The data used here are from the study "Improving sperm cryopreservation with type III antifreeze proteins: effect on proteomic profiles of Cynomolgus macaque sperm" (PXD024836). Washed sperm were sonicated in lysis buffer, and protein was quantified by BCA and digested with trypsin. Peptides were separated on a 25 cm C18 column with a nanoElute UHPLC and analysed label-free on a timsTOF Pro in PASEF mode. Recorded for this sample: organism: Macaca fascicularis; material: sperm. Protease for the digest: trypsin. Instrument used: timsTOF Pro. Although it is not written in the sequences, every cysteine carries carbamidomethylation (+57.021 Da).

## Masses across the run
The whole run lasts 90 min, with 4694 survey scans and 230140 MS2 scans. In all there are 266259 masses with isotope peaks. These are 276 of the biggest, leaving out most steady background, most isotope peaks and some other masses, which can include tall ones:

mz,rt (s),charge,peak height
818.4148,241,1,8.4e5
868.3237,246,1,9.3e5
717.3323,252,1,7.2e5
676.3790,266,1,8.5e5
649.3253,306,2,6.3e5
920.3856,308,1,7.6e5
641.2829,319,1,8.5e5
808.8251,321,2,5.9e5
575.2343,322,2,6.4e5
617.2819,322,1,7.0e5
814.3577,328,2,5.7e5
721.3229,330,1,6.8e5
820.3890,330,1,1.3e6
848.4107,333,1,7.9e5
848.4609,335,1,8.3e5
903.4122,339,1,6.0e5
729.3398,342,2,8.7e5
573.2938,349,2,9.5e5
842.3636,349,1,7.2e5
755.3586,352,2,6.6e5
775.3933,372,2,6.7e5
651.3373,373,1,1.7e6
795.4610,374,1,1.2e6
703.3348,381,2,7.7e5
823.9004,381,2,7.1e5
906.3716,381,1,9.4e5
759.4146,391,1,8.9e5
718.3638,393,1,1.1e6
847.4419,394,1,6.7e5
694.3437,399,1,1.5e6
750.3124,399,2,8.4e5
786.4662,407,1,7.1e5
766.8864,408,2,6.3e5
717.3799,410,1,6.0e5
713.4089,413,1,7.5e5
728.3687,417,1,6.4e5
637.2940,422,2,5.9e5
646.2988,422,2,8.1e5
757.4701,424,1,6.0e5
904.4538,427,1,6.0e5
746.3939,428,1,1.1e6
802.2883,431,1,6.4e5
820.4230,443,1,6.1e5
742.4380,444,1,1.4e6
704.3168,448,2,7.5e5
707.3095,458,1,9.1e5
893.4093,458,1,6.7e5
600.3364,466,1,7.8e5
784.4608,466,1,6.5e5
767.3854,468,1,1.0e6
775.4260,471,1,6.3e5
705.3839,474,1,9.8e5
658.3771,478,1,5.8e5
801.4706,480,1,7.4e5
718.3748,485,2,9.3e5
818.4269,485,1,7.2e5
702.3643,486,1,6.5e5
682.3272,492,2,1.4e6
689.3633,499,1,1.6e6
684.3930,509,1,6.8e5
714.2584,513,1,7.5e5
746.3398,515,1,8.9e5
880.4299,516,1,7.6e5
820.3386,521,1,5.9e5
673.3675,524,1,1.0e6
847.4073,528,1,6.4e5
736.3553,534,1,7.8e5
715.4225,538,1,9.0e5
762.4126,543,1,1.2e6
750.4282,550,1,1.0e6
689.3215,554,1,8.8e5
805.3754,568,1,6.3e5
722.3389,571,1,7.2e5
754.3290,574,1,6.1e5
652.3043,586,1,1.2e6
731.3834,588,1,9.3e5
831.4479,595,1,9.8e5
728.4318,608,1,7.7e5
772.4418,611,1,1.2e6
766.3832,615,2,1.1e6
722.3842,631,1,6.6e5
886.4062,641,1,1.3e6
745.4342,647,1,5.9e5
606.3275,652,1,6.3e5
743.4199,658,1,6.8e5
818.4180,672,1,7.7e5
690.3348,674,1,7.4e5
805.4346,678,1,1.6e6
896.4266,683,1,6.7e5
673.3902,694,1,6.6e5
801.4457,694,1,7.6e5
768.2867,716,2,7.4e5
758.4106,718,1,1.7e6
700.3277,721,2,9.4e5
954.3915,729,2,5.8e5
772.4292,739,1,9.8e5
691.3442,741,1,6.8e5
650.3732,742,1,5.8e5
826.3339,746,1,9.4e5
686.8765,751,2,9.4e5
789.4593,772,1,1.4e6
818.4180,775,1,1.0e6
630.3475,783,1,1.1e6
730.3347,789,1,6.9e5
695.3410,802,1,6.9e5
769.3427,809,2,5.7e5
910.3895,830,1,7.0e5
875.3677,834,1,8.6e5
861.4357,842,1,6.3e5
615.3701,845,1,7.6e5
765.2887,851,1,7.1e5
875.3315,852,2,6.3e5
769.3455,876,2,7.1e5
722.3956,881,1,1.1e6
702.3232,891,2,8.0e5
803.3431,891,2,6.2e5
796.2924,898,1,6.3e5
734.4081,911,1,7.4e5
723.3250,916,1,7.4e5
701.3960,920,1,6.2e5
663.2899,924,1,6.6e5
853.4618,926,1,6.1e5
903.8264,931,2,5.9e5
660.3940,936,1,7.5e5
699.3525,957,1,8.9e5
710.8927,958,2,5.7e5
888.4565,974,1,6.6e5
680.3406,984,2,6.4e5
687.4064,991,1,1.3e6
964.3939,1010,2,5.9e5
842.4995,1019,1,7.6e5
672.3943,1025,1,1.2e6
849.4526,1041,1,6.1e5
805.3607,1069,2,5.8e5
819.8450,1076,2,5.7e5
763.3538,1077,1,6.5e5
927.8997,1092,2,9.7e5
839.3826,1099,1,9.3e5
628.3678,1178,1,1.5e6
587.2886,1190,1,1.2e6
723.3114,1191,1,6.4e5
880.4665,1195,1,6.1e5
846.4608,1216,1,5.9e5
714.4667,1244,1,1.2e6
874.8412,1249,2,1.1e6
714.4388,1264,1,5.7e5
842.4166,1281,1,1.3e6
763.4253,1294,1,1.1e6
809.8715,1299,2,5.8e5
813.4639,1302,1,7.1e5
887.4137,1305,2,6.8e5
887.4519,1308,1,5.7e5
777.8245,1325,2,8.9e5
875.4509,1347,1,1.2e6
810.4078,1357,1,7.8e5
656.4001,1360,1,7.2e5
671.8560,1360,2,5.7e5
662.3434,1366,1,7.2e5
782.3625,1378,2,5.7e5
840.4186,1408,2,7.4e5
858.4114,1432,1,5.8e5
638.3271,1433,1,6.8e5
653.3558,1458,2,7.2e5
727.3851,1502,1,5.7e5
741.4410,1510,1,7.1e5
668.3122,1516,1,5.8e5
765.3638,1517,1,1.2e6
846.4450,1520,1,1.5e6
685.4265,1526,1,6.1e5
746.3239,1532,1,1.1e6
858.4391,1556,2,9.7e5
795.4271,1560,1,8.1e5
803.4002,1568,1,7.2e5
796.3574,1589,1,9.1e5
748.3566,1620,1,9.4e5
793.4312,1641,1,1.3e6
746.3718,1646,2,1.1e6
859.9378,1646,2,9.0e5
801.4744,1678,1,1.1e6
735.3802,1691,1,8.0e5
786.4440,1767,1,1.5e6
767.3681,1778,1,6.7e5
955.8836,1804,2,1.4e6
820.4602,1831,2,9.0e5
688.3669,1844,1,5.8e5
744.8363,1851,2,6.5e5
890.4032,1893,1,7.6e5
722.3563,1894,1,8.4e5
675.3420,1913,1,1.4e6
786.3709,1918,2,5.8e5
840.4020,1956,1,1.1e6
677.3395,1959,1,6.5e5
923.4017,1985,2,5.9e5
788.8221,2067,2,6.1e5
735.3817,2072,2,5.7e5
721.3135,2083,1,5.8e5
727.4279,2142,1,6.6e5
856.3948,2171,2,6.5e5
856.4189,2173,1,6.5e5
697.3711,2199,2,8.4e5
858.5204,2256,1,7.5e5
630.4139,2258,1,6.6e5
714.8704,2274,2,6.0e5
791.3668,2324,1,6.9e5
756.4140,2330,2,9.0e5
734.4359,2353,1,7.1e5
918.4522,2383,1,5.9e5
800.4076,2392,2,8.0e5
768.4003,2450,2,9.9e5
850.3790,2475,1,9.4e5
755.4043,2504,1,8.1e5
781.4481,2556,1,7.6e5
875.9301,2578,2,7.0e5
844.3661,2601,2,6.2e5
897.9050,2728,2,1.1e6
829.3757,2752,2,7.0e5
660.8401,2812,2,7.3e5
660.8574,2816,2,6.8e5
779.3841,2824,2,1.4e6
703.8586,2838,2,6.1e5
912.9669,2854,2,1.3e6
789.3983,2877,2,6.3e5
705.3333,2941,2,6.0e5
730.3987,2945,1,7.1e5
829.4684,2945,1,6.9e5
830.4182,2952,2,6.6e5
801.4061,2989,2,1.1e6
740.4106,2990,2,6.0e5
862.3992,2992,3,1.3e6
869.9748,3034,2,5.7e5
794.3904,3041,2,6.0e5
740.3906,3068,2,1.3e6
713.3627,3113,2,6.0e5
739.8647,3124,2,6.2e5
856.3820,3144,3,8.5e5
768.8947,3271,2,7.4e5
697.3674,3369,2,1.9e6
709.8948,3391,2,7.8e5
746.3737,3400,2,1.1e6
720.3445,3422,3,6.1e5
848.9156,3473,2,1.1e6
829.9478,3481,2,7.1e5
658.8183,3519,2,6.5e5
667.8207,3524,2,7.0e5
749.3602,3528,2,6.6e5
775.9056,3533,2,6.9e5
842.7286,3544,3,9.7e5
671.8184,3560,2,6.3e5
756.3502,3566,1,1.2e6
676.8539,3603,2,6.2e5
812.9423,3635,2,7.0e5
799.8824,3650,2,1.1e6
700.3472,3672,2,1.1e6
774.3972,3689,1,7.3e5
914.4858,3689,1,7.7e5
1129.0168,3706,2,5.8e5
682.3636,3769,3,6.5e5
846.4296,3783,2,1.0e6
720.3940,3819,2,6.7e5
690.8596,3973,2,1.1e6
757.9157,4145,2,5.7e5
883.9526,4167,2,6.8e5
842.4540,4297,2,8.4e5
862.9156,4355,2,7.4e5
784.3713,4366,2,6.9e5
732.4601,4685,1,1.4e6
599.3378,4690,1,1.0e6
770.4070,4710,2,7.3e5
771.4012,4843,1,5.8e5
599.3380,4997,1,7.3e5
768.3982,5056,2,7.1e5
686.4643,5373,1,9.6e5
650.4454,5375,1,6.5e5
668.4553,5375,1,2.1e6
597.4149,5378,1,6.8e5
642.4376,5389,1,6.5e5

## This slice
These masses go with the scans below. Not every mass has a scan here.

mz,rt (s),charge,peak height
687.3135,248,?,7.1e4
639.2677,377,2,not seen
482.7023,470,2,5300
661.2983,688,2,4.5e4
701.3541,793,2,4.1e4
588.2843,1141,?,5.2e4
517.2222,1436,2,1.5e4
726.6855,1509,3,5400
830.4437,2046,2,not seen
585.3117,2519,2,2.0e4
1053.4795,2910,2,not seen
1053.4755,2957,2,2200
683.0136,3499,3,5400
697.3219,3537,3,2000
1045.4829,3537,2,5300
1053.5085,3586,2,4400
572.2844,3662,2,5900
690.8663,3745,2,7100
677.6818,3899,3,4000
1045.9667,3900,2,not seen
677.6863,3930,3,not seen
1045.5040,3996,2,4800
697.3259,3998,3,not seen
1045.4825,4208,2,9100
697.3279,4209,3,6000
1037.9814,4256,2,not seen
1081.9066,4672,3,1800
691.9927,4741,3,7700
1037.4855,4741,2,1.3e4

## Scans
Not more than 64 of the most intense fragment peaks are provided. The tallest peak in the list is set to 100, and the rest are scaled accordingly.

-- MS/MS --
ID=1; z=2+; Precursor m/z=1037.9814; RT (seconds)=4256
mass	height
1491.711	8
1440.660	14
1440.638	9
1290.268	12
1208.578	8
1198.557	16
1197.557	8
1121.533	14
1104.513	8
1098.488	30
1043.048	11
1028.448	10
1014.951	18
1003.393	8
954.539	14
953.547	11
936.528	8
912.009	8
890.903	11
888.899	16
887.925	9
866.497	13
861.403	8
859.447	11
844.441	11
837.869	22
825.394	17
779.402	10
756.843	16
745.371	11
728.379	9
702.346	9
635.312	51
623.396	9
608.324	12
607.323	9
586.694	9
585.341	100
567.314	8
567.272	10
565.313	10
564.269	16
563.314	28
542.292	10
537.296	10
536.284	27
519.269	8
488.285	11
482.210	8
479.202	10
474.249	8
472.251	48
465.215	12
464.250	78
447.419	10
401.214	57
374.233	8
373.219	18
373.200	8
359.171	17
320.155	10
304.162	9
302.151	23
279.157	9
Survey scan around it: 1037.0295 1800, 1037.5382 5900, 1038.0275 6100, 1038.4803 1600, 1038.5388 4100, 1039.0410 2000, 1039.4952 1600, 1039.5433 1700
Fragment ions:
* 464.250 = y4
* 401.214 = b4
* 635.312 = b6
* 1098.488 = y10
* 563.314 = y5
* 536.284 = a5
* 302.151 = b3
* 837.869 = y15^2+
* 825.394 = y7
* 564.269 = b5
* 1440.660 = y13
* 607.323 = a6
* 1197.557 = y11
First choice: GLMVYAN(deam)QVASDMMVSVMK, 65%; else GLMVYANQ(deam)VASDMMVSVMK, 20%

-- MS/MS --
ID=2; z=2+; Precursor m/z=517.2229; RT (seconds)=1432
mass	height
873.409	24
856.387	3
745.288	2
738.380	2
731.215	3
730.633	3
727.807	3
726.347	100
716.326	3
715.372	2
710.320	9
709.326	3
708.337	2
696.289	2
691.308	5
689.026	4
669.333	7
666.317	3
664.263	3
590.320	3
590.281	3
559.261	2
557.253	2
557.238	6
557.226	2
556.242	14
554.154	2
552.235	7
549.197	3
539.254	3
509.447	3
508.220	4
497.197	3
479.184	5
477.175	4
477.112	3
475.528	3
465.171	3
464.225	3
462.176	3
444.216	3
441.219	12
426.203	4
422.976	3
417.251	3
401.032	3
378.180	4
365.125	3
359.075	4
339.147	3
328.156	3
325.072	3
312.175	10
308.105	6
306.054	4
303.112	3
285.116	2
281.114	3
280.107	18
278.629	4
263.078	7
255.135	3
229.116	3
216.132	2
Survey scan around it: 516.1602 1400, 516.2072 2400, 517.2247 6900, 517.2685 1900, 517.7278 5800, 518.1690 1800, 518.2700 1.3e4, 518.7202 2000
Fragment ions:
* 726.347 = y6
* 873.409 = y7
* 280.107 = a2
* 556.242 = y4
* 441.219 = y3
* 312.175 = y2
* 669.333 = y5
* 308.105 = b2
* 278.629 = y4^2+
* 508.220 = p-H2O^2+
* 709.326 = y6-NH3
* 856.387 = y7-NH3
* 229.116 = internal LD
* 365.125 = b3
* 708.337 = y6-H2O
First choice: CFGLDEHR, 99%

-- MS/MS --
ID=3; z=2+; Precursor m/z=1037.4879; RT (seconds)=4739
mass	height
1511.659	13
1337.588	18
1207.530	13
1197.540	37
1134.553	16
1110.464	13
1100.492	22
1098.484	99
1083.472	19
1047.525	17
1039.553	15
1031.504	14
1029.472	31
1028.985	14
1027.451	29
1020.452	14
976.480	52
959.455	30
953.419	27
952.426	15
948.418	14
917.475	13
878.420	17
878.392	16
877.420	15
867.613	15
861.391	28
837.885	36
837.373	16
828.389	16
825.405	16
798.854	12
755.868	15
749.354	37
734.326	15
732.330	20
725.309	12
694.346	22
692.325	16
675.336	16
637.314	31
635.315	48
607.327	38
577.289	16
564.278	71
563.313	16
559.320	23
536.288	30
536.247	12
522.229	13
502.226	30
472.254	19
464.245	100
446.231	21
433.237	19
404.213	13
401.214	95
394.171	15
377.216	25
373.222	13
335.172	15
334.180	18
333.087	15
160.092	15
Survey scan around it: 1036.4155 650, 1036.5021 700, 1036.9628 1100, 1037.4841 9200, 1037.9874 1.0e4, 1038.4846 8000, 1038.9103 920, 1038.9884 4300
Fragment ions:
* 464.245 = y4
* 1098.484 = y10
* 401.214 = b4
* 564.278 = b5
* 976.480 = b9
* 635.315 = b6
* 749.354 = b7
* 1197.540 = y11
* 959.455 = b9-NH3
* 1027.451 = y9
* 377.216 = y3
* 694.346 = y6
* 446.231 = y4-H2O
* 732.330 = b7-NH3
* 1047.525 = b10
* 878.420 = y16-NH3^2+
* 837.373 = y15^2+
* 828.389 = y15-H2O^2+
* 825.405 = y7
* 563.313 = y5
* 1134.553 = b11
* 952.426 = y17^2+
* 755.868 = y14^2+
* 877.420 = b8
* 1028.985 = p-NH3^2+
* 1511.659 = b14
* 373.222 = a4
First choice: GLMVYANQVASDMMVSVMK, 99%

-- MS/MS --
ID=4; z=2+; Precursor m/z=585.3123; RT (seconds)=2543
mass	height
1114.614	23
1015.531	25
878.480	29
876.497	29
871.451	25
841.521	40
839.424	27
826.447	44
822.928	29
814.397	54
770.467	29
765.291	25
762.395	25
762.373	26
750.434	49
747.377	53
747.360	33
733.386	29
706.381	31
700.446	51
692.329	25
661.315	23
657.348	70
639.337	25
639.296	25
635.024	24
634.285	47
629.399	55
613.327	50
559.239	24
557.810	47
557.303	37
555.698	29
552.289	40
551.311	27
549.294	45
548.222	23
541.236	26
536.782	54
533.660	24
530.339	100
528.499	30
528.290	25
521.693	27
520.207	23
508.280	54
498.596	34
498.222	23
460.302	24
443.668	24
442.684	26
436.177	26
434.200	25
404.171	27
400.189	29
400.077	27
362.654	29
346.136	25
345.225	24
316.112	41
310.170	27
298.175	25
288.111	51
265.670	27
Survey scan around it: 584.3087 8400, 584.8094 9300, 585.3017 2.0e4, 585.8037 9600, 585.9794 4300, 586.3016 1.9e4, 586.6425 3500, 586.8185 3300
Fragment ions:
* 536.782 = y9^2+
* 508.280 = y8^2+
* 747.377 = b7
* 750.434 = y6
* 634.285 = b6
* 878.480 = y7
* 310.170 = y2
* 1015.531 = y8
* 528.290 = y9-NH3^2+
First choice: PGHQVDILYK, 85%

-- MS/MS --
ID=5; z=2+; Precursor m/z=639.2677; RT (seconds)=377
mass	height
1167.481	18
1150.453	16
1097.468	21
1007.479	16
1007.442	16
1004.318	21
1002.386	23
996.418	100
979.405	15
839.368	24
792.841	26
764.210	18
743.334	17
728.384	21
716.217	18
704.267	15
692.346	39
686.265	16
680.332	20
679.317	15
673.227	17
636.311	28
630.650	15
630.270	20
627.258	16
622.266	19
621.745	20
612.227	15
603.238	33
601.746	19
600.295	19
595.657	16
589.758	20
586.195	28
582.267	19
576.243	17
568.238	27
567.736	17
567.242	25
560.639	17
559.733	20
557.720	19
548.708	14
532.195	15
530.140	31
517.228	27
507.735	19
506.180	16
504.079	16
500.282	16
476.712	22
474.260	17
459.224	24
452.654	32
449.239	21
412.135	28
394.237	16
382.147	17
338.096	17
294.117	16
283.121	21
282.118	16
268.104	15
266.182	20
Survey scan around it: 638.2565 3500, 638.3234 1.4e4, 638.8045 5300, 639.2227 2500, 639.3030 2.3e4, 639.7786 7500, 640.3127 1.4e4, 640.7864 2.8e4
Fragment ions:
* 996.418 = y9
* 692.346 = y6
* 586.195 = b6
* 567.242 = y10^2+
* 1002.386 = b10
* 630.270 = p-H2O^2+
* 601.746 = y11-H2O^2+
* 673.227 = b7
* 282.118 = b3
* 979.405 = y9-NH3
First choice: GSHGSCSTEVEK, 60%

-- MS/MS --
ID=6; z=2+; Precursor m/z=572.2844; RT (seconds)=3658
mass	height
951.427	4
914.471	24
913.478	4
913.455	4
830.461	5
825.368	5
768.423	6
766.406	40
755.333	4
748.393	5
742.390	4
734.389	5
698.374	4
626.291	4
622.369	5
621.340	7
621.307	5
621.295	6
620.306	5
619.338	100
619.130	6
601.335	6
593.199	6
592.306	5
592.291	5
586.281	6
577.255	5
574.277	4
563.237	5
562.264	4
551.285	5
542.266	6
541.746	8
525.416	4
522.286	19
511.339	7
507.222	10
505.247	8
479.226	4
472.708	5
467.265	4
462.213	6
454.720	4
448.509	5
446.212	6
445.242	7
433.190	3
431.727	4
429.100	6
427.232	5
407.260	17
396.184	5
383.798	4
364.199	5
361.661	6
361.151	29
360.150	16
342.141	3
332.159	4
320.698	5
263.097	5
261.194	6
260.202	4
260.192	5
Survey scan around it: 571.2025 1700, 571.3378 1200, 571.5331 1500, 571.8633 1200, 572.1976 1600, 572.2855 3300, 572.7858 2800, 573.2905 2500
Fragment ions:
* 619.338 = y5
* 766.406 = y6
* 522.286 = y4
* 407.260 = y3
* 360.150 = b3-H2O
* 507.222 = b4-H2O
* 260.192 = y2
* 263.097 = internal DF
* 396.184 = internal TFF
* 748.393 = y6-H2O
* 913.478 = y7
First choice: ETFFPDFIK, 99%

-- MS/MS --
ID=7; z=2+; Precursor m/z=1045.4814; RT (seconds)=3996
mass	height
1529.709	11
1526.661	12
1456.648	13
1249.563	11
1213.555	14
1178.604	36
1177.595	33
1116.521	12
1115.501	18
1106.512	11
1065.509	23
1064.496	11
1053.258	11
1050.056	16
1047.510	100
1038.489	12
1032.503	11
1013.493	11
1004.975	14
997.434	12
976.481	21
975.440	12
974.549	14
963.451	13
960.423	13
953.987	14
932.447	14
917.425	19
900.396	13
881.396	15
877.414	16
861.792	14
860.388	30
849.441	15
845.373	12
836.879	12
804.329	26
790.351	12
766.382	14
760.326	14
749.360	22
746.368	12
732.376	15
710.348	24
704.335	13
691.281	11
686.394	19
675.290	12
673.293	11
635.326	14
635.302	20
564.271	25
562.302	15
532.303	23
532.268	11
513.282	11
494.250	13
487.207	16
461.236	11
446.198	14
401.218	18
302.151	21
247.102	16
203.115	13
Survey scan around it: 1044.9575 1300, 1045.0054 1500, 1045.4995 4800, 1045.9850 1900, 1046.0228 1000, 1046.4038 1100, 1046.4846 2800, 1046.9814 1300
Against scan 3, this peptide measures about 15.99 Da heavier. Shared peaks include scan 3's b4, b5, b6, b7, b8, b9 and b10. Shifted by that mass, divided by the ion's charge: scan 3's y6 to 710.348, y15^2+ to 845.373, y17^2+ to 960.423.
Fragment ions:
* 1047.510 = b10
* 860.388 = b8-NH3
* 564.271 = b5
* 710.348 = y6
* 749.360 = b7
* 976.481 = b9
* 302.151 = b3
* 401.218 = b4
* 877.414 = b8
* 635.326 = b6
* 1213.555 = y11
* 960.423 = y17^2+
* 845.373 = y15^2+
* 836.879 = y15-NH3^2+
* 1526.661 = y14
* 1116.521 = b11-H2O
* 1249.563 = b12
First choice: GLMVYANQVASDMMVSVM(ox)K, 60%; else GLMVYANQVASDMM(ox)VSVMK, 35%

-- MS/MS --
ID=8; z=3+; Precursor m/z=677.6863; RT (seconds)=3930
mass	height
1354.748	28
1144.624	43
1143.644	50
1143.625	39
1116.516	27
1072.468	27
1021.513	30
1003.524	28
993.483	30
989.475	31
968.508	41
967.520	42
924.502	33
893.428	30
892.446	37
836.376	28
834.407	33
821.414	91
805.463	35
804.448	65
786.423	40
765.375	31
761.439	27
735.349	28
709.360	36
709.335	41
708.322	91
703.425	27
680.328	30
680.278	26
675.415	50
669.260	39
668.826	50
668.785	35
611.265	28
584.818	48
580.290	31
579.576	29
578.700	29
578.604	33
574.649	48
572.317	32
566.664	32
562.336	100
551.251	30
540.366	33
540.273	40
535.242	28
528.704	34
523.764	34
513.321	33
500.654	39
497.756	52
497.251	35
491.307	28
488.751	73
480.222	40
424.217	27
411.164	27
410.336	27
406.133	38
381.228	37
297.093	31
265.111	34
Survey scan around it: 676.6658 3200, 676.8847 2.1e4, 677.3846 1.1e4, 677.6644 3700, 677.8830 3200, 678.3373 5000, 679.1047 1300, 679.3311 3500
Fragment ions:
* 562.336 = y4
* 821.414 = b7
* 708.322 = b6
* 804.448 = y6
* 675.415 = y5
* 967.520 = y7
* 480.222 = b4
* 892.446 = b8
* 497.251 = b9^2+
* 523.764 = b10-H2O^2+
* 680.328 = a6
* 1021.513 = y8-NH3
* 993.483 = b9
* 735.349 = b13^2+
First choice: NVHEEVIATAYEIIK(carb)MK, 65%; else NVHEEVIATAYEIIKMK(carb), 25%

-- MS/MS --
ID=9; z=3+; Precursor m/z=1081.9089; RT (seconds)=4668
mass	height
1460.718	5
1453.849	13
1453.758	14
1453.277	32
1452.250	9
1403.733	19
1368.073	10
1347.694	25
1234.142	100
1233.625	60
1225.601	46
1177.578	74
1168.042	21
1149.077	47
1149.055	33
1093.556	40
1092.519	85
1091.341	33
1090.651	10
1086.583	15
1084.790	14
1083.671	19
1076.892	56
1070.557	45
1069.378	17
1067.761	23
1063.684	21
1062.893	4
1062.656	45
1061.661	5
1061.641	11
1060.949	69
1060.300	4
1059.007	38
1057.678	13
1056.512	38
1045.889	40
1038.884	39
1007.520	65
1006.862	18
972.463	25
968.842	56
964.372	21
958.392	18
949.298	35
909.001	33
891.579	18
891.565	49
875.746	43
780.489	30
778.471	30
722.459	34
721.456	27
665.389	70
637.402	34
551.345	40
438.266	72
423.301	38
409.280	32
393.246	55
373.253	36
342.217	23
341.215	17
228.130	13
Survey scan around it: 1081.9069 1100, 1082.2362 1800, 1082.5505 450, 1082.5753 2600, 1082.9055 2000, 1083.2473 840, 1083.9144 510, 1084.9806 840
Fragment ions: none made
First choice: no reliable match

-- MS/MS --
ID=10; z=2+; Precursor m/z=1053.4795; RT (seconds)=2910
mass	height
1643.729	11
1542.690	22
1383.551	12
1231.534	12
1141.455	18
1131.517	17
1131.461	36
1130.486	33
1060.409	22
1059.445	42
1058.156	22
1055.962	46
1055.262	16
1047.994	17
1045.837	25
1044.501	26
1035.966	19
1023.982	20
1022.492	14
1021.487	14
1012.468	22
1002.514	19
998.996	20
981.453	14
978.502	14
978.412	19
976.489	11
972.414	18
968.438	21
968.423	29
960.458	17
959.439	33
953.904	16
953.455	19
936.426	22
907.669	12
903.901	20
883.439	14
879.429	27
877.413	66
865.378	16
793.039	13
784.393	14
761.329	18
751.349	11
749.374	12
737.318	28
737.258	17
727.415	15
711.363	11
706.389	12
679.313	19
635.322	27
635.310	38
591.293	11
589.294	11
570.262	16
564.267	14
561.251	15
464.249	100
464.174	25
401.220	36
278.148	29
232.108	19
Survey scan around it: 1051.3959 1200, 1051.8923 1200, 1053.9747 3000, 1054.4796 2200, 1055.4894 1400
Compared with scan 3, this peptide measures about 31.98 Da heavier. Recurring here: that scan's b4, b6, b8, b9 and y4. Moved by the same mass, divided by the ion's charge: that scan's y9 to 1059.445, y10 to 1130.486, y17^2+ to 968.438.
Fragment ions:
* 464.249 = y4
* 877.413 = b8
* 1059.445 = y9
* 401.220 = b4
* 959.439 = y17-H2O^2+
* 1130.486 = y10
* 635.322 = b6
* 1542.690 = y14
* 968.438 = y17^2+
* 679.313 = y12^2+
* 972.414 = y8
* 1021.487 = p-CH4SO^2+
* 749.374 = b7
* 976.489 = b9
First choice: GLMVYANQVASDM(ox)M(ox)VSVMK, 99%

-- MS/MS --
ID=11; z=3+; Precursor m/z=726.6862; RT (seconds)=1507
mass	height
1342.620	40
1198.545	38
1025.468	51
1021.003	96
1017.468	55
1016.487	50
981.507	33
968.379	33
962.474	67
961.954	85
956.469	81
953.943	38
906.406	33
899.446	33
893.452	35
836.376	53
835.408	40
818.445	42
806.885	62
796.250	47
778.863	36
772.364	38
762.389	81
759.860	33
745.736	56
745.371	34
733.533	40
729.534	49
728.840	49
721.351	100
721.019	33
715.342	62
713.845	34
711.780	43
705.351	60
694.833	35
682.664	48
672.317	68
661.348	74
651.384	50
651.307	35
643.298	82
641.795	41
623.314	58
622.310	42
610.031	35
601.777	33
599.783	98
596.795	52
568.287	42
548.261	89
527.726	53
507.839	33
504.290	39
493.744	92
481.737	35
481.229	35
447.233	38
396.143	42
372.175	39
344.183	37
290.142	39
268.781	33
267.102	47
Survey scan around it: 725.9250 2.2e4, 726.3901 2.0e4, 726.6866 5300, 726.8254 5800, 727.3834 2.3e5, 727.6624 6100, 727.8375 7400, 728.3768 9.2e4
Fragment ions:
* 599.783 = y11^2+
* 1021.003 = y19^2+
* 493.744 = y9^2+
* 548.261 = y5
* 643.298 = y12^2+
* 762.389 = y7
* 956.469 = y18^2+
* 661.348 = y6
* 962.474 = b9-H2O
* 806.885 = b15-H2O^2+
* 705.351 = b6-H2O
* 596.795 = b11^2+
* 1016.487 = b19^2+
* 267.102 = b2
* 818.445 = b7-H2O
* 622.310 = b5
* 396.143 = b3
* 1342.620 = y13
* 835.408 = y16^2+
* 372.175 = internal EEL
* 447.233 = b8^2+
* 1198.545 = y11
* 778.863 = y15^2+
* 893.452 = b8
* 481.737 = b9-H2O^2+
* 651.307 = internal PDSHTI
* 745.371 = y7-NH3
* 721.019 = p-NH3^3+
* 899.446 = y8
First choice: HEELITLGSPDSHTISEGQK, 99%

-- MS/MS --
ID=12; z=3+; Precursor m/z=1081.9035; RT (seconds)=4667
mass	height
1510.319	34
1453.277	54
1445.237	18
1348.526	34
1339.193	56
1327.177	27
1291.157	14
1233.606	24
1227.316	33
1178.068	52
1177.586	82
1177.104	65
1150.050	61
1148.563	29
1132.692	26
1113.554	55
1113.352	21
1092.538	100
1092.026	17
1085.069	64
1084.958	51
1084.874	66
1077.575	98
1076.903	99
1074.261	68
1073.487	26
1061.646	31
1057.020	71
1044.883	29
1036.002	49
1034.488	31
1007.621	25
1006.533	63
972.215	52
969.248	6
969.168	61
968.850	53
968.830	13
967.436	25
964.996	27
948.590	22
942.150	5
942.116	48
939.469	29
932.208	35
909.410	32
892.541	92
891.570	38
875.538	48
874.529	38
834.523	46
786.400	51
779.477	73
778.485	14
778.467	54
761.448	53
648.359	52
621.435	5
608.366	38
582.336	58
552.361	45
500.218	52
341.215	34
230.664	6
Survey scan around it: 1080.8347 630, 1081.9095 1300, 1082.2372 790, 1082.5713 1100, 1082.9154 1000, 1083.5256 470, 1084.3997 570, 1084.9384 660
Fragment ions:
* 1177.104 = y22^2+
* 761.448 = b7-NH3
* 648.359 = b6-NH3
* 874.529 = b8-NH3
* 891.570 = b8
* 341.215 = b3
* 1148.563 = y21^2+
* 1132.692 = b11
* 948.590 = b9
* 1092.026 = y20^2+
* 778.485 = b7
First choice: LNLPINIIGLAPLCENMPSGK(carb)ANKPGDVVR, 20%; else LNLPINIIGLAPLCENMPSGKANK(carb)PGDVVR, 10%

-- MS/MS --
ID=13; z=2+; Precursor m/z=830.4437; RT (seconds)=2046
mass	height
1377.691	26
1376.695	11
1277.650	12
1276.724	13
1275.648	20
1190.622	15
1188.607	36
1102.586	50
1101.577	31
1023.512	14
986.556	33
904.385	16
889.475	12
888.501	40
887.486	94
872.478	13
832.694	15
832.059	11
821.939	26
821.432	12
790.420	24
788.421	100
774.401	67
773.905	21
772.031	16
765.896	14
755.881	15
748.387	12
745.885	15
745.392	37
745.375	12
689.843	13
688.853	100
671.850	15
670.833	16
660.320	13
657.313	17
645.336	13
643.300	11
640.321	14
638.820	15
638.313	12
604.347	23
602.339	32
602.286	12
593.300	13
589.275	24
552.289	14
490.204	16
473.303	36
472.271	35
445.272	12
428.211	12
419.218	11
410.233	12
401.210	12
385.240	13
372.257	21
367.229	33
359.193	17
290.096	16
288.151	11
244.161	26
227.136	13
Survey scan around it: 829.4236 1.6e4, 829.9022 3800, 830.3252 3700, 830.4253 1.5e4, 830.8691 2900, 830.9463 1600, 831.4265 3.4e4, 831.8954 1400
Fragment ions:
* 688.853 = y12^2+
* 788.421 = y6
* 887.486 = y7
* 745.392 = y13^2+
* 473.303 = y4
* 1188.607 = y10
* 472.271 = b5
* 367.229 = b4-H2O
* 986.556 = y8
* 602.339 = y5
* 1101.577 = y9
* 244.161 = y2
* 821.939 = p-NH3^2+
* 773.905 = y14^2+
* 372.257 = y3
* 1275.648 = y11
* 290.096 = internal SSD
* 385.240 = b4
* 872.478 = b9
* 227.136 = y2-NH3
* 748.387 = b14-H2O^2+
* 821.432 = p-H2O^2+
* 1376.695 = y12
First choice: IGITSSDVVWETKPK, 99%

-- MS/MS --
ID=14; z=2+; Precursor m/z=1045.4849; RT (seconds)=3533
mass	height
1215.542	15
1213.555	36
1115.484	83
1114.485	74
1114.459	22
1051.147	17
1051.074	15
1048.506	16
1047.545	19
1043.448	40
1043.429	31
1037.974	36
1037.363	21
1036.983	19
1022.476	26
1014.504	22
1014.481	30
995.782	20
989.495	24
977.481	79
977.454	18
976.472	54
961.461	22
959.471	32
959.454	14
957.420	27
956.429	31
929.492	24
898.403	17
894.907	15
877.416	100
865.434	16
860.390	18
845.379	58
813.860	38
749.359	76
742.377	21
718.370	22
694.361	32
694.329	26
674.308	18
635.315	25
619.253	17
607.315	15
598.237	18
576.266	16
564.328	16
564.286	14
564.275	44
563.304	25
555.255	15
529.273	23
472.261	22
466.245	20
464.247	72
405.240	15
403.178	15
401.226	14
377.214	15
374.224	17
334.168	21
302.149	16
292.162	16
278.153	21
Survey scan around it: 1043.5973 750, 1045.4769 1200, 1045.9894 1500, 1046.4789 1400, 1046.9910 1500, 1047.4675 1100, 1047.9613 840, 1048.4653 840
Relative to scan 10, this peptide measures about 15.99 Da lighter. The peaks in common include scan 10's b4, b6, b7, b8, b9 and y4. Moved by the same mass: that scan's y8 to 956.429, y9 to 1043.448, y10 to 1114.485.
Fragment ions:
* 877.416 = b8
* 1115.484 = y10 isotope
* 749.359 = b7
* 1114.485 = y10
* 464.247 = y4
* 845.379 = y15^2+
* 976.472 = b9
* 1043.448 = y9
* 1213.555 = y11
* 959.471 = b9-NH3
* 694.361 = y6
* 956.429 = y8
* 635.315 = b6
* 278.153 = y2
* 1036.983 = p-NH3^2+
* 1047.545 = b10
* 860.390 = b8-NH3
* 302.149 = b3
* 894.907 = y16^2+
* 377.214 = y3
* 401.226 = b4
* 564.286 = b5
First choice: GLMVYANQVASDM(ox)MVSVMK, 90%; else GLMVYANQVASDMM(ox)VSVMK, 10%

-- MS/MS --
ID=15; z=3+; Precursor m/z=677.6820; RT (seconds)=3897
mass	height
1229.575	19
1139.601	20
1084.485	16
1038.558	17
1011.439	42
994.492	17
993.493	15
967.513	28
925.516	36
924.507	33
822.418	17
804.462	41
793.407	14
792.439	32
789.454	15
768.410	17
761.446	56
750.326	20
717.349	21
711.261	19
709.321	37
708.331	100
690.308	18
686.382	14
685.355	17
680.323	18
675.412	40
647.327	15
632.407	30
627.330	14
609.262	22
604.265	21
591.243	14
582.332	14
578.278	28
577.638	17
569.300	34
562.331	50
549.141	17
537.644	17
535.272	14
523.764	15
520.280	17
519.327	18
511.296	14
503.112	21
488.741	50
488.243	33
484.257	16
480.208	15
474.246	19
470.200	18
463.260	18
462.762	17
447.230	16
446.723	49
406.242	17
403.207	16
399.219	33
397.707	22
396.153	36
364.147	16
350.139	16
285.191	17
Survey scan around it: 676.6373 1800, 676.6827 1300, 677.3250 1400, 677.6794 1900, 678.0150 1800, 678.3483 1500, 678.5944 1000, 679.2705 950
Fragment ions: none made
First choice: unassigned

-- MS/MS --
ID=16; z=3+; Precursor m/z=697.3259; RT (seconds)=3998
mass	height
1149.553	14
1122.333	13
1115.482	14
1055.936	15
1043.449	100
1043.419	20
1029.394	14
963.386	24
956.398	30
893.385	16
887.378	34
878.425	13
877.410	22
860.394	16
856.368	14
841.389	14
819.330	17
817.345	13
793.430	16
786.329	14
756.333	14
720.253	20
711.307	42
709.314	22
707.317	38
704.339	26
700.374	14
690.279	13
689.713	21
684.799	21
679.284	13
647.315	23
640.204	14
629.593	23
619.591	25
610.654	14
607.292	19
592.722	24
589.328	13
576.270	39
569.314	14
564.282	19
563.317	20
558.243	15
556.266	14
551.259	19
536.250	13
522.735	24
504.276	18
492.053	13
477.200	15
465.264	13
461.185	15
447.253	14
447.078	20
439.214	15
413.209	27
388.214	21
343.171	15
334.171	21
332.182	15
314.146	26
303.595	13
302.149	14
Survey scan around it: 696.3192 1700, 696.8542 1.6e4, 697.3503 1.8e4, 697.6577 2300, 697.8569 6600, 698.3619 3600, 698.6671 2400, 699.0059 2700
Same neutral mass as scan 14, at another charge, but 8 min later. A modification may sit on another residue here, which would move the fragments between the two sites. Shared peaks include scan 14's b3, b5, b8 and y9.
Fragment ions:
* 1043.449 = y9
* 956.398 = y8
* 877.410 = b8
* 563.317 = y5
* 607.292 = y11^2+
* 564.282 = b5
* 860.394 = b8-NH3
* 1149.553 = y11-CH4SO
* 302.149 = b3
* 841.389 = y7
First choice: GLMVYANQVASDMM(ox)VSVMK, 50%; else GLMVYANQVASDM(ox)MVSVMK, 40%

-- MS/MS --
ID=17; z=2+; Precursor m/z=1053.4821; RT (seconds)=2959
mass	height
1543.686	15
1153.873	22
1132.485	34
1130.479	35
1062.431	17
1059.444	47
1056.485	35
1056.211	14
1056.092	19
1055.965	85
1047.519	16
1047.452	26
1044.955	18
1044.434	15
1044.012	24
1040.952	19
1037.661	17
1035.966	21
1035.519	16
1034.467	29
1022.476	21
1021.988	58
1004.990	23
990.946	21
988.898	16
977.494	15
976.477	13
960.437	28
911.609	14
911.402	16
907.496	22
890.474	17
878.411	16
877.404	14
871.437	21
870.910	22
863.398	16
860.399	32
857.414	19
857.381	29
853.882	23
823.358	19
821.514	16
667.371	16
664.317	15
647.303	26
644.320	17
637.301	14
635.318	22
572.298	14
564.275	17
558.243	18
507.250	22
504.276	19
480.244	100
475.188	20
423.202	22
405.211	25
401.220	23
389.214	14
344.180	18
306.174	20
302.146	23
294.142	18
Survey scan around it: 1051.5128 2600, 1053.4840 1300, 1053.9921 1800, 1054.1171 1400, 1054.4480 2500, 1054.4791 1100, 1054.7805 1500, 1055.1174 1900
Same precursor as scan 10. A modification may sit on another residue here, which would move the fragments between the two sites. Shared peaks include that scan's b4, b6, b8, b9, y9 and y10.
Fragment ions:
* 480.244 = y4
* 1059.444 = y9
* 1130.479 = y10
* 860.399 = b8-NH3
* 857.381 = y7
* 302.146 = b3
* 401.220 = b4
* 635.318 = b6
* 1044.955 = p-NH3^2+
* 294.142 = y2
* 564.275 = b5
* 1047.519 = b10
* 877.404 = b8
* 976.477 = b9
First choice: GLMVYANQVASDM(ox)MVSVM(ox)K, 50%; else GLMVYANQVASDMM(ox)VSVM(ox)K, 35%

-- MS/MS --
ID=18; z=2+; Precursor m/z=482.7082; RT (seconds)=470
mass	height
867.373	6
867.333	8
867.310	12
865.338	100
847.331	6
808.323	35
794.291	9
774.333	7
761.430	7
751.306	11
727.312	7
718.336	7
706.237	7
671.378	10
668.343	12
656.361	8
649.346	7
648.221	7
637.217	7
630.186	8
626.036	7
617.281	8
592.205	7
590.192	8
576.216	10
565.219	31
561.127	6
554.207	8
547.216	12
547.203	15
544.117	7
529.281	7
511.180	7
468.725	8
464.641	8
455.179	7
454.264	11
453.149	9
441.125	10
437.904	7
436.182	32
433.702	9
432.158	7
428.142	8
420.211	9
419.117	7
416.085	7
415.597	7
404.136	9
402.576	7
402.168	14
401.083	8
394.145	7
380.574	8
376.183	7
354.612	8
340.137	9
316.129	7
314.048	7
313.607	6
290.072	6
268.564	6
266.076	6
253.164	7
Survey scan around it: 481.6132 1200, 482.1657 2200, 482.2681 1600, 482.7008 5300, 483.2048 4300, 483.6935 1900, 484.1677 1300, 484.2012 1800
Fragment ions:
* 865.338 = y7
* 808.323 = y6
* 436.182 = y3
* 565.219 = y4
* 547.216 = y4-H2O
* 751.306 = y5
* 419.117 = internal ECE
* 847.331 = y7-H2O
First choice: VGGWECEK, 99%

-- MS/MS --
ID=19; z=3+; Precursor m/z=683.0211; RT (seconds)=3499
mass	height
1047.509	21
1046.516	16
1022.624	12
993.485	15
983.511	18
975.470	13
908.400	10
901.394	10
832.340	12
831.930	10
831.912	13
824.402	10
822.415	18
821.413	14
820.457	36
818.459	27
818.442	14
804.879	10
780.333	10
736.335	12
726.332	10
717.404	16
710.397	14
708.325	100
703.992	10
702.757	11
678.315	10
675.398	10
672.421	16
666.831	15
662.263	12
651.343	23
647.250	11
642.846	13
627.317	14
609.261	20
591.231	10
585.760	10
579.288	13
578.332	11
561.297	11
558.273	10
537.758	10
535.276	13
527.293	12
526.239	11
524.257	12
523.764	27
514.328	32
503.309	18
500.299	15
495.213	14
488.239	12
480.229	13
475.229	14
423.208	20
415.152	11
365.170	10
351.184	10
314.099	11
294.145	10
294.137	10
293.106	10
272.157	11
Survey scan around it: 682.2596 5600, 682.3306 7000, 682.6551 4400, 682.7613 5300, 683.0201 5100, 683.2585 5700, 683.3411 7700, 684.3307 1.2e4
Fragment ions:
* 708.325 = b6
* 820.457 = y6
* 523.764 = b10-H2O^2+
* 1047.509 = b10-NH3
* 609.261 = b5
* 983.511 = y7
* 1046.516 = b10-H2O
* 993.485 = b9
* 821.413 = b7
* 480.229 = b4
* 975.470 = b9-H2O
* 488.239 = b9-H2O^2+
* 524.257 = b10-NH3^2+
* 578.332 = y4
* 561.297 = y4-NH3
* 351.184 = b3
* 294.145 = y2
First choice: NVHEEVIATAYEIIK(carb)M(ox)K, 80%; else NVHEEVIATAYEIIKM(ox)K(carb), 10%

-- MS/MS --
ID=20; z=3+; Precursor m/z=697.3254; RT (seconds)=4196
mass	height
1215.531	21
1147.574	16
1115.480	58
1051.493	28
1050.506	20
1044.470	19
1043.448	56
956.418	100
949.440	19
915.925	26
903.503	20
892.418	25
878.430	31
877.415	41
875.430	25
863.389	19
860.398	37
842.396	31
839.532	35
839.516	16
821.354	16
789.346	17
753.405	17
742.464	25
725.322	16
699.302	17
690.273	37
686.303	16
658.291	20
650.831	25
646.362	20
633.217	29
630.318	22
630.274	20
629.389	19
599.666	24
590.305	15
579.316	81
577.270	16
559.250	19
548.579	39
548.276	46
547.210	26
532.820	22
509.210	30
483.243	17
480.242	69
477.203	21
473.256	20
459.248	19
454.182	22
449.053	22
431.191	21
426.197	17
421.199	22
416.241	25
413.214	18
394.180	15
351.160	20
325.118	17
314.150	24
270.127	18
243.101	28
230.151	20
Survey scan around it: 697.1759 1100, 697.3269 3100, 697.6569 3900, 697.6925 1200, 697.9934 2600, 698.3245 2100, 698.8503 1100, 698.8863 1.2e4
Same neutral mass as scan 14, at another charge, but 11 min later. A modification may sit on another residue here, which would move the fragments between the two sites. Recurring here: scan 14's b8, y8 and y9.
Fragment ions:
* 956.418 = y8
* 579.316 = y5
* 480.242 = y4
* 1043.448 = y9
* 877.415 = b8
* 892.418 = y8-CH4SO
* 421.199 = y7^2+
* 477.203 = internal YANQ
* 413.214 = internal ANQV
First choice: GLMVYANQVASDMMVSVM(ox)K, 90%

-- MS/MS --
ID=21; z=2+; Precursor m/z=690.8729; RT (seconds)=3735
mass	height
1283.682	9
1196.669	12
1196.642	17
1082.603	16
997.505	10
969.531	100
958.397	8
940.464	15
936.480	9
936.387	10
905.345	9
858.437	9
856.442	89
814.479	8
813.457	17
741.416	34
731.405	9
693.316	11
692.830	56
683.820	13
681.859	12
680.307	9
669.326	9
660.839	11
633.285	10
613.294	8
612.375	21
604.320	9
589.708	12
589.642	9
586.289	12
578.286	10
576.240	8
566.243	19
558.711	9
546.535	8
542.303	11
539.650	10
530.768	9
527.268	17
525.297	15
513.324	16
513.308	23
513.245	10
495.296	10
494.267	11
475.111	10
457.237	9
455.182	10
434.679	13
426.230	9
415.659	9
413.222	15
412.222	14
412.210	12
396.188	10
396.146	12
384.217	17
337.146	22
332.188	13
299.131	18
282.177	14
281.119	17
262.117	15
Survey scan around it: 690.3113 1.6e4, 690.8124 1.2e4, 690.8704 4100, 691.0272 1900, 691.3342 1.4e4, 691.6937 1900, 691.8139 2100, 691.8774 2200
Fragment ions:
* 969.531 = y8
* 856.442 = y7
* 741.416 = y6
* 513.308 = y4
* 612.375 = y5
* 299.131 = b3
* 1196.642 = y10
* 384.217 = a4
* 281.119 = b3-H2O
* 1082.603 = y9
* 525.297 = b5
* 412.210 = b4
* 681.859 = p-H2O^2+
* 495.296 = y4-H2O
* 1283.682 = y11
First choice: PSNLLDEVQLPR, 99%

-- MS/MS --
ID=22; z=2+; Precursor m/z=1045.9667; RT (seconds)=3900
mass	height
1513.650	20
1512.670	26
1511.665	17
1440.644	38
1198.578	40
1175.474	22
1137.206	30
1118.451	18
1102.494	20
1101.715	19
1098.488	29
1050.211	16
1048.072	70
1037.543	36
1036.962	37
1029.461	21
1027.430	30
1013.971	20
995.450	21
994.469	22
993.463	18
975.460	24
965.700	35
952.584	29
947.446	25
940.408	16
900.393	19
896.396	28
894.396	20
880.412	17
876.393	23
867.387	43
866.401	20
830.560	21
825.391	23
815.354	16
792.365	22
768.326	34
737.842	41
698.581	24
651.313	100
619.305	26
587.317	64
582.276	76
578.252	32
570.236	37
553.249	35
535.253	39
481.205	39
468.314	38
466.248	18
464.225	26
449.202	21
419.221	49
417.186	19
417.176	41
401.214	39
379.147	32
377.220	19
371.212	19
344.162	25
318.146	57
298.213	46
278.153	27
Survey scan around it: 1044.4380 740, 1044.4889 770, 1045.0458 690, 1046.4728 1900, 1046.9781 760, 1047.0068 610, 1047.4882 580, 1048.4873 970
Fragment ions:
* 651.313 = b6
* 587.317 = b6-CH4SO
* 318.146 = b3
* 481.205 = internal M(ox)VYA
* 1440.644 = y13
* 1036.962 = p-H2O^2+
* 1098.488 = y10
* 278.153 = y2
* 1512.670 = y14 isotope
* 975.460 = b9-H2O
* 825.391 = y7
* 876.393 = b8-H2O
* 994.469 = b9 isotope
* 449.202 = internal VYAN(deam)
* 894.396 = b8
* 866.401 = a8
* 377.220 = y3
* 993.463 = b9
* 1511.665 = y14
First choice: GLM(ox)VYAN(deam)QVASDMMVSVMK, 45%; else GLM(ox)VYANQ(deam)VASDMMVSVMK, 25%

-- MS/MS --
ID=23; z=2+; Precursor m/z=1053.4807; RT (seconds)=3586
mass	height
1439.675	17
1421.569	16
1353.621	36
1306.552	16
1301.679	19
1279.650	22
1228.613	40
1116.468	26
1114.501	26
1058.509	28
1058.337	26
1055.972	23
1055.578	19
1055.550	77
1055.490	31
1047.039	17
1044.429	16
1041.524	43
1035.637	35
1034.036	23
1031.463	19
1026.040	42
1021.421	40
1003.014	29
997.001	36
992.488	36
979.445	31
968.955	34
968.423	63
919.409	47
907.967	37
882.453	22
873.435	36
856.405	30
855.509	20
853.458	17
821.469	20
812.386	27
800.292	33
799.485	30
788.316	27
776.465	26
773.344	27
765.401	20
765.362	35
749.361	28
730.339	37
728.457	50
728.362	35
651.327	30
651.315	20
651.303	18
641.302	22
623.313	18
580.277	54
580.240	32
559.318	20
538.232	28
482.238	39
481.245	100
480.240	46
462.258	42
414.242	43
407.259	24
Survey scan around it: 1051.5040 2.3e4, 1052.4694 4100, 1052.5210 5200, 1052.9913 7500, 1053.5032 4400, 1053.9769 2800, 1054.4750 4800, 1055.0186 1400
Fragment ions:
* 968.423 = y17^2+
* 580.277 = b5
* 480.240 = y4
* 992.488 = b9
* 765.362 = b7
* 1114.501 = y10
* 651.315 = b6
First choice: GLM(ox)VYANQVASDMMVSVM(ox)K, 45%; else GLM(ox)VYANQVASDMM(ox)VSVMK, 20%; else GLM(ox)VYANQVASDM(ox)MVSVMK, 20%

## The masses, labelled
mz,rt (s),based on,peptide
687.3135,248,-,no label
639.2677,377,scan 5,GSHGSCSTEVEK (uncertain)
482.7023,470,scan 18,VGGWECEK
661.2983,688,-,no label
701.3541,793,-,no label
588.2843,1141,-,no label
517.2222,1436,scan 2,CFGLDEHR
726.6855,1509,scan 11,HEELITLGSPDSHTISEGQK
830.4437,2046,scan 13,IGITSSDVVWETKPK
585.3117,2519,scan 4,PGHQVDILYK
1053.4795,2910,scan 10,GLMVYANQVASDM(ox)M(ox)VSVMK
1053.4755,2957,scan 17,GLMVYANQVASDM(ox)MVSVM(ox)K (site uncertain)
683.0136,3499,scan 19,NVHEEVIATAYEIIK(carb)M(ox)K (site uncertain)
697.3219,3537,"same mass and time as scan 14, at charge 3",GLMVYANQVASDM(ox)MVSVMK (site uncertain)
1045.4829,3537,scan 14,GLMVYANQVASDM(ox)MVSVMK (site uncertain)
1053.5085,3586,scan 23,GLM(ox)VYANQVASDMMVSVM(ox)K (site uncertain)
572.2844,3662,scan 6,ETFFPDFIK
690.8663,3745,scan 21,PSNLLDEVQLPR
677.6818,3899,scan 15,no label
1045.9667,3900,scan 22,GLM(ox)VYAN(deam)QVASDMMVSVMK (only a guess)
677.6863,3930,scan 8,NVHEEVIATAYEIIK(carb)MK (site uncertain)
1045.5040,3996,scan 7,GLMVYANQVASDMMVSVM(ox)K (site uncertain)
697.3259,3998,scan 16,GLMVYANQVASDMM(ox)VSVMK (site uncertain)
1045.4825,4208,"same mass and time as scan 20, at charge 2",GLMVYANQVASDMMVSVM(ox)K
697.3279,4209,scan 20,GLMVYANQVASDMMVSVM(ox)K
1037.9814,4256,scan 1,GLMVYAN(deam)QVASDMMVSVMK (site uncertain)
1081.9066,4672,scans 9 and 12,LNLPINIIGLAPLCENMPSGK(carb)ANKPGDVVR (only a guess)
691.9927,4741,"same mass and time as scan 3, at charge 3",GLMVYANQVASDMMVSVMK
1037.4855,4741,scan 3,GLMVYANQVASDMMVSVMK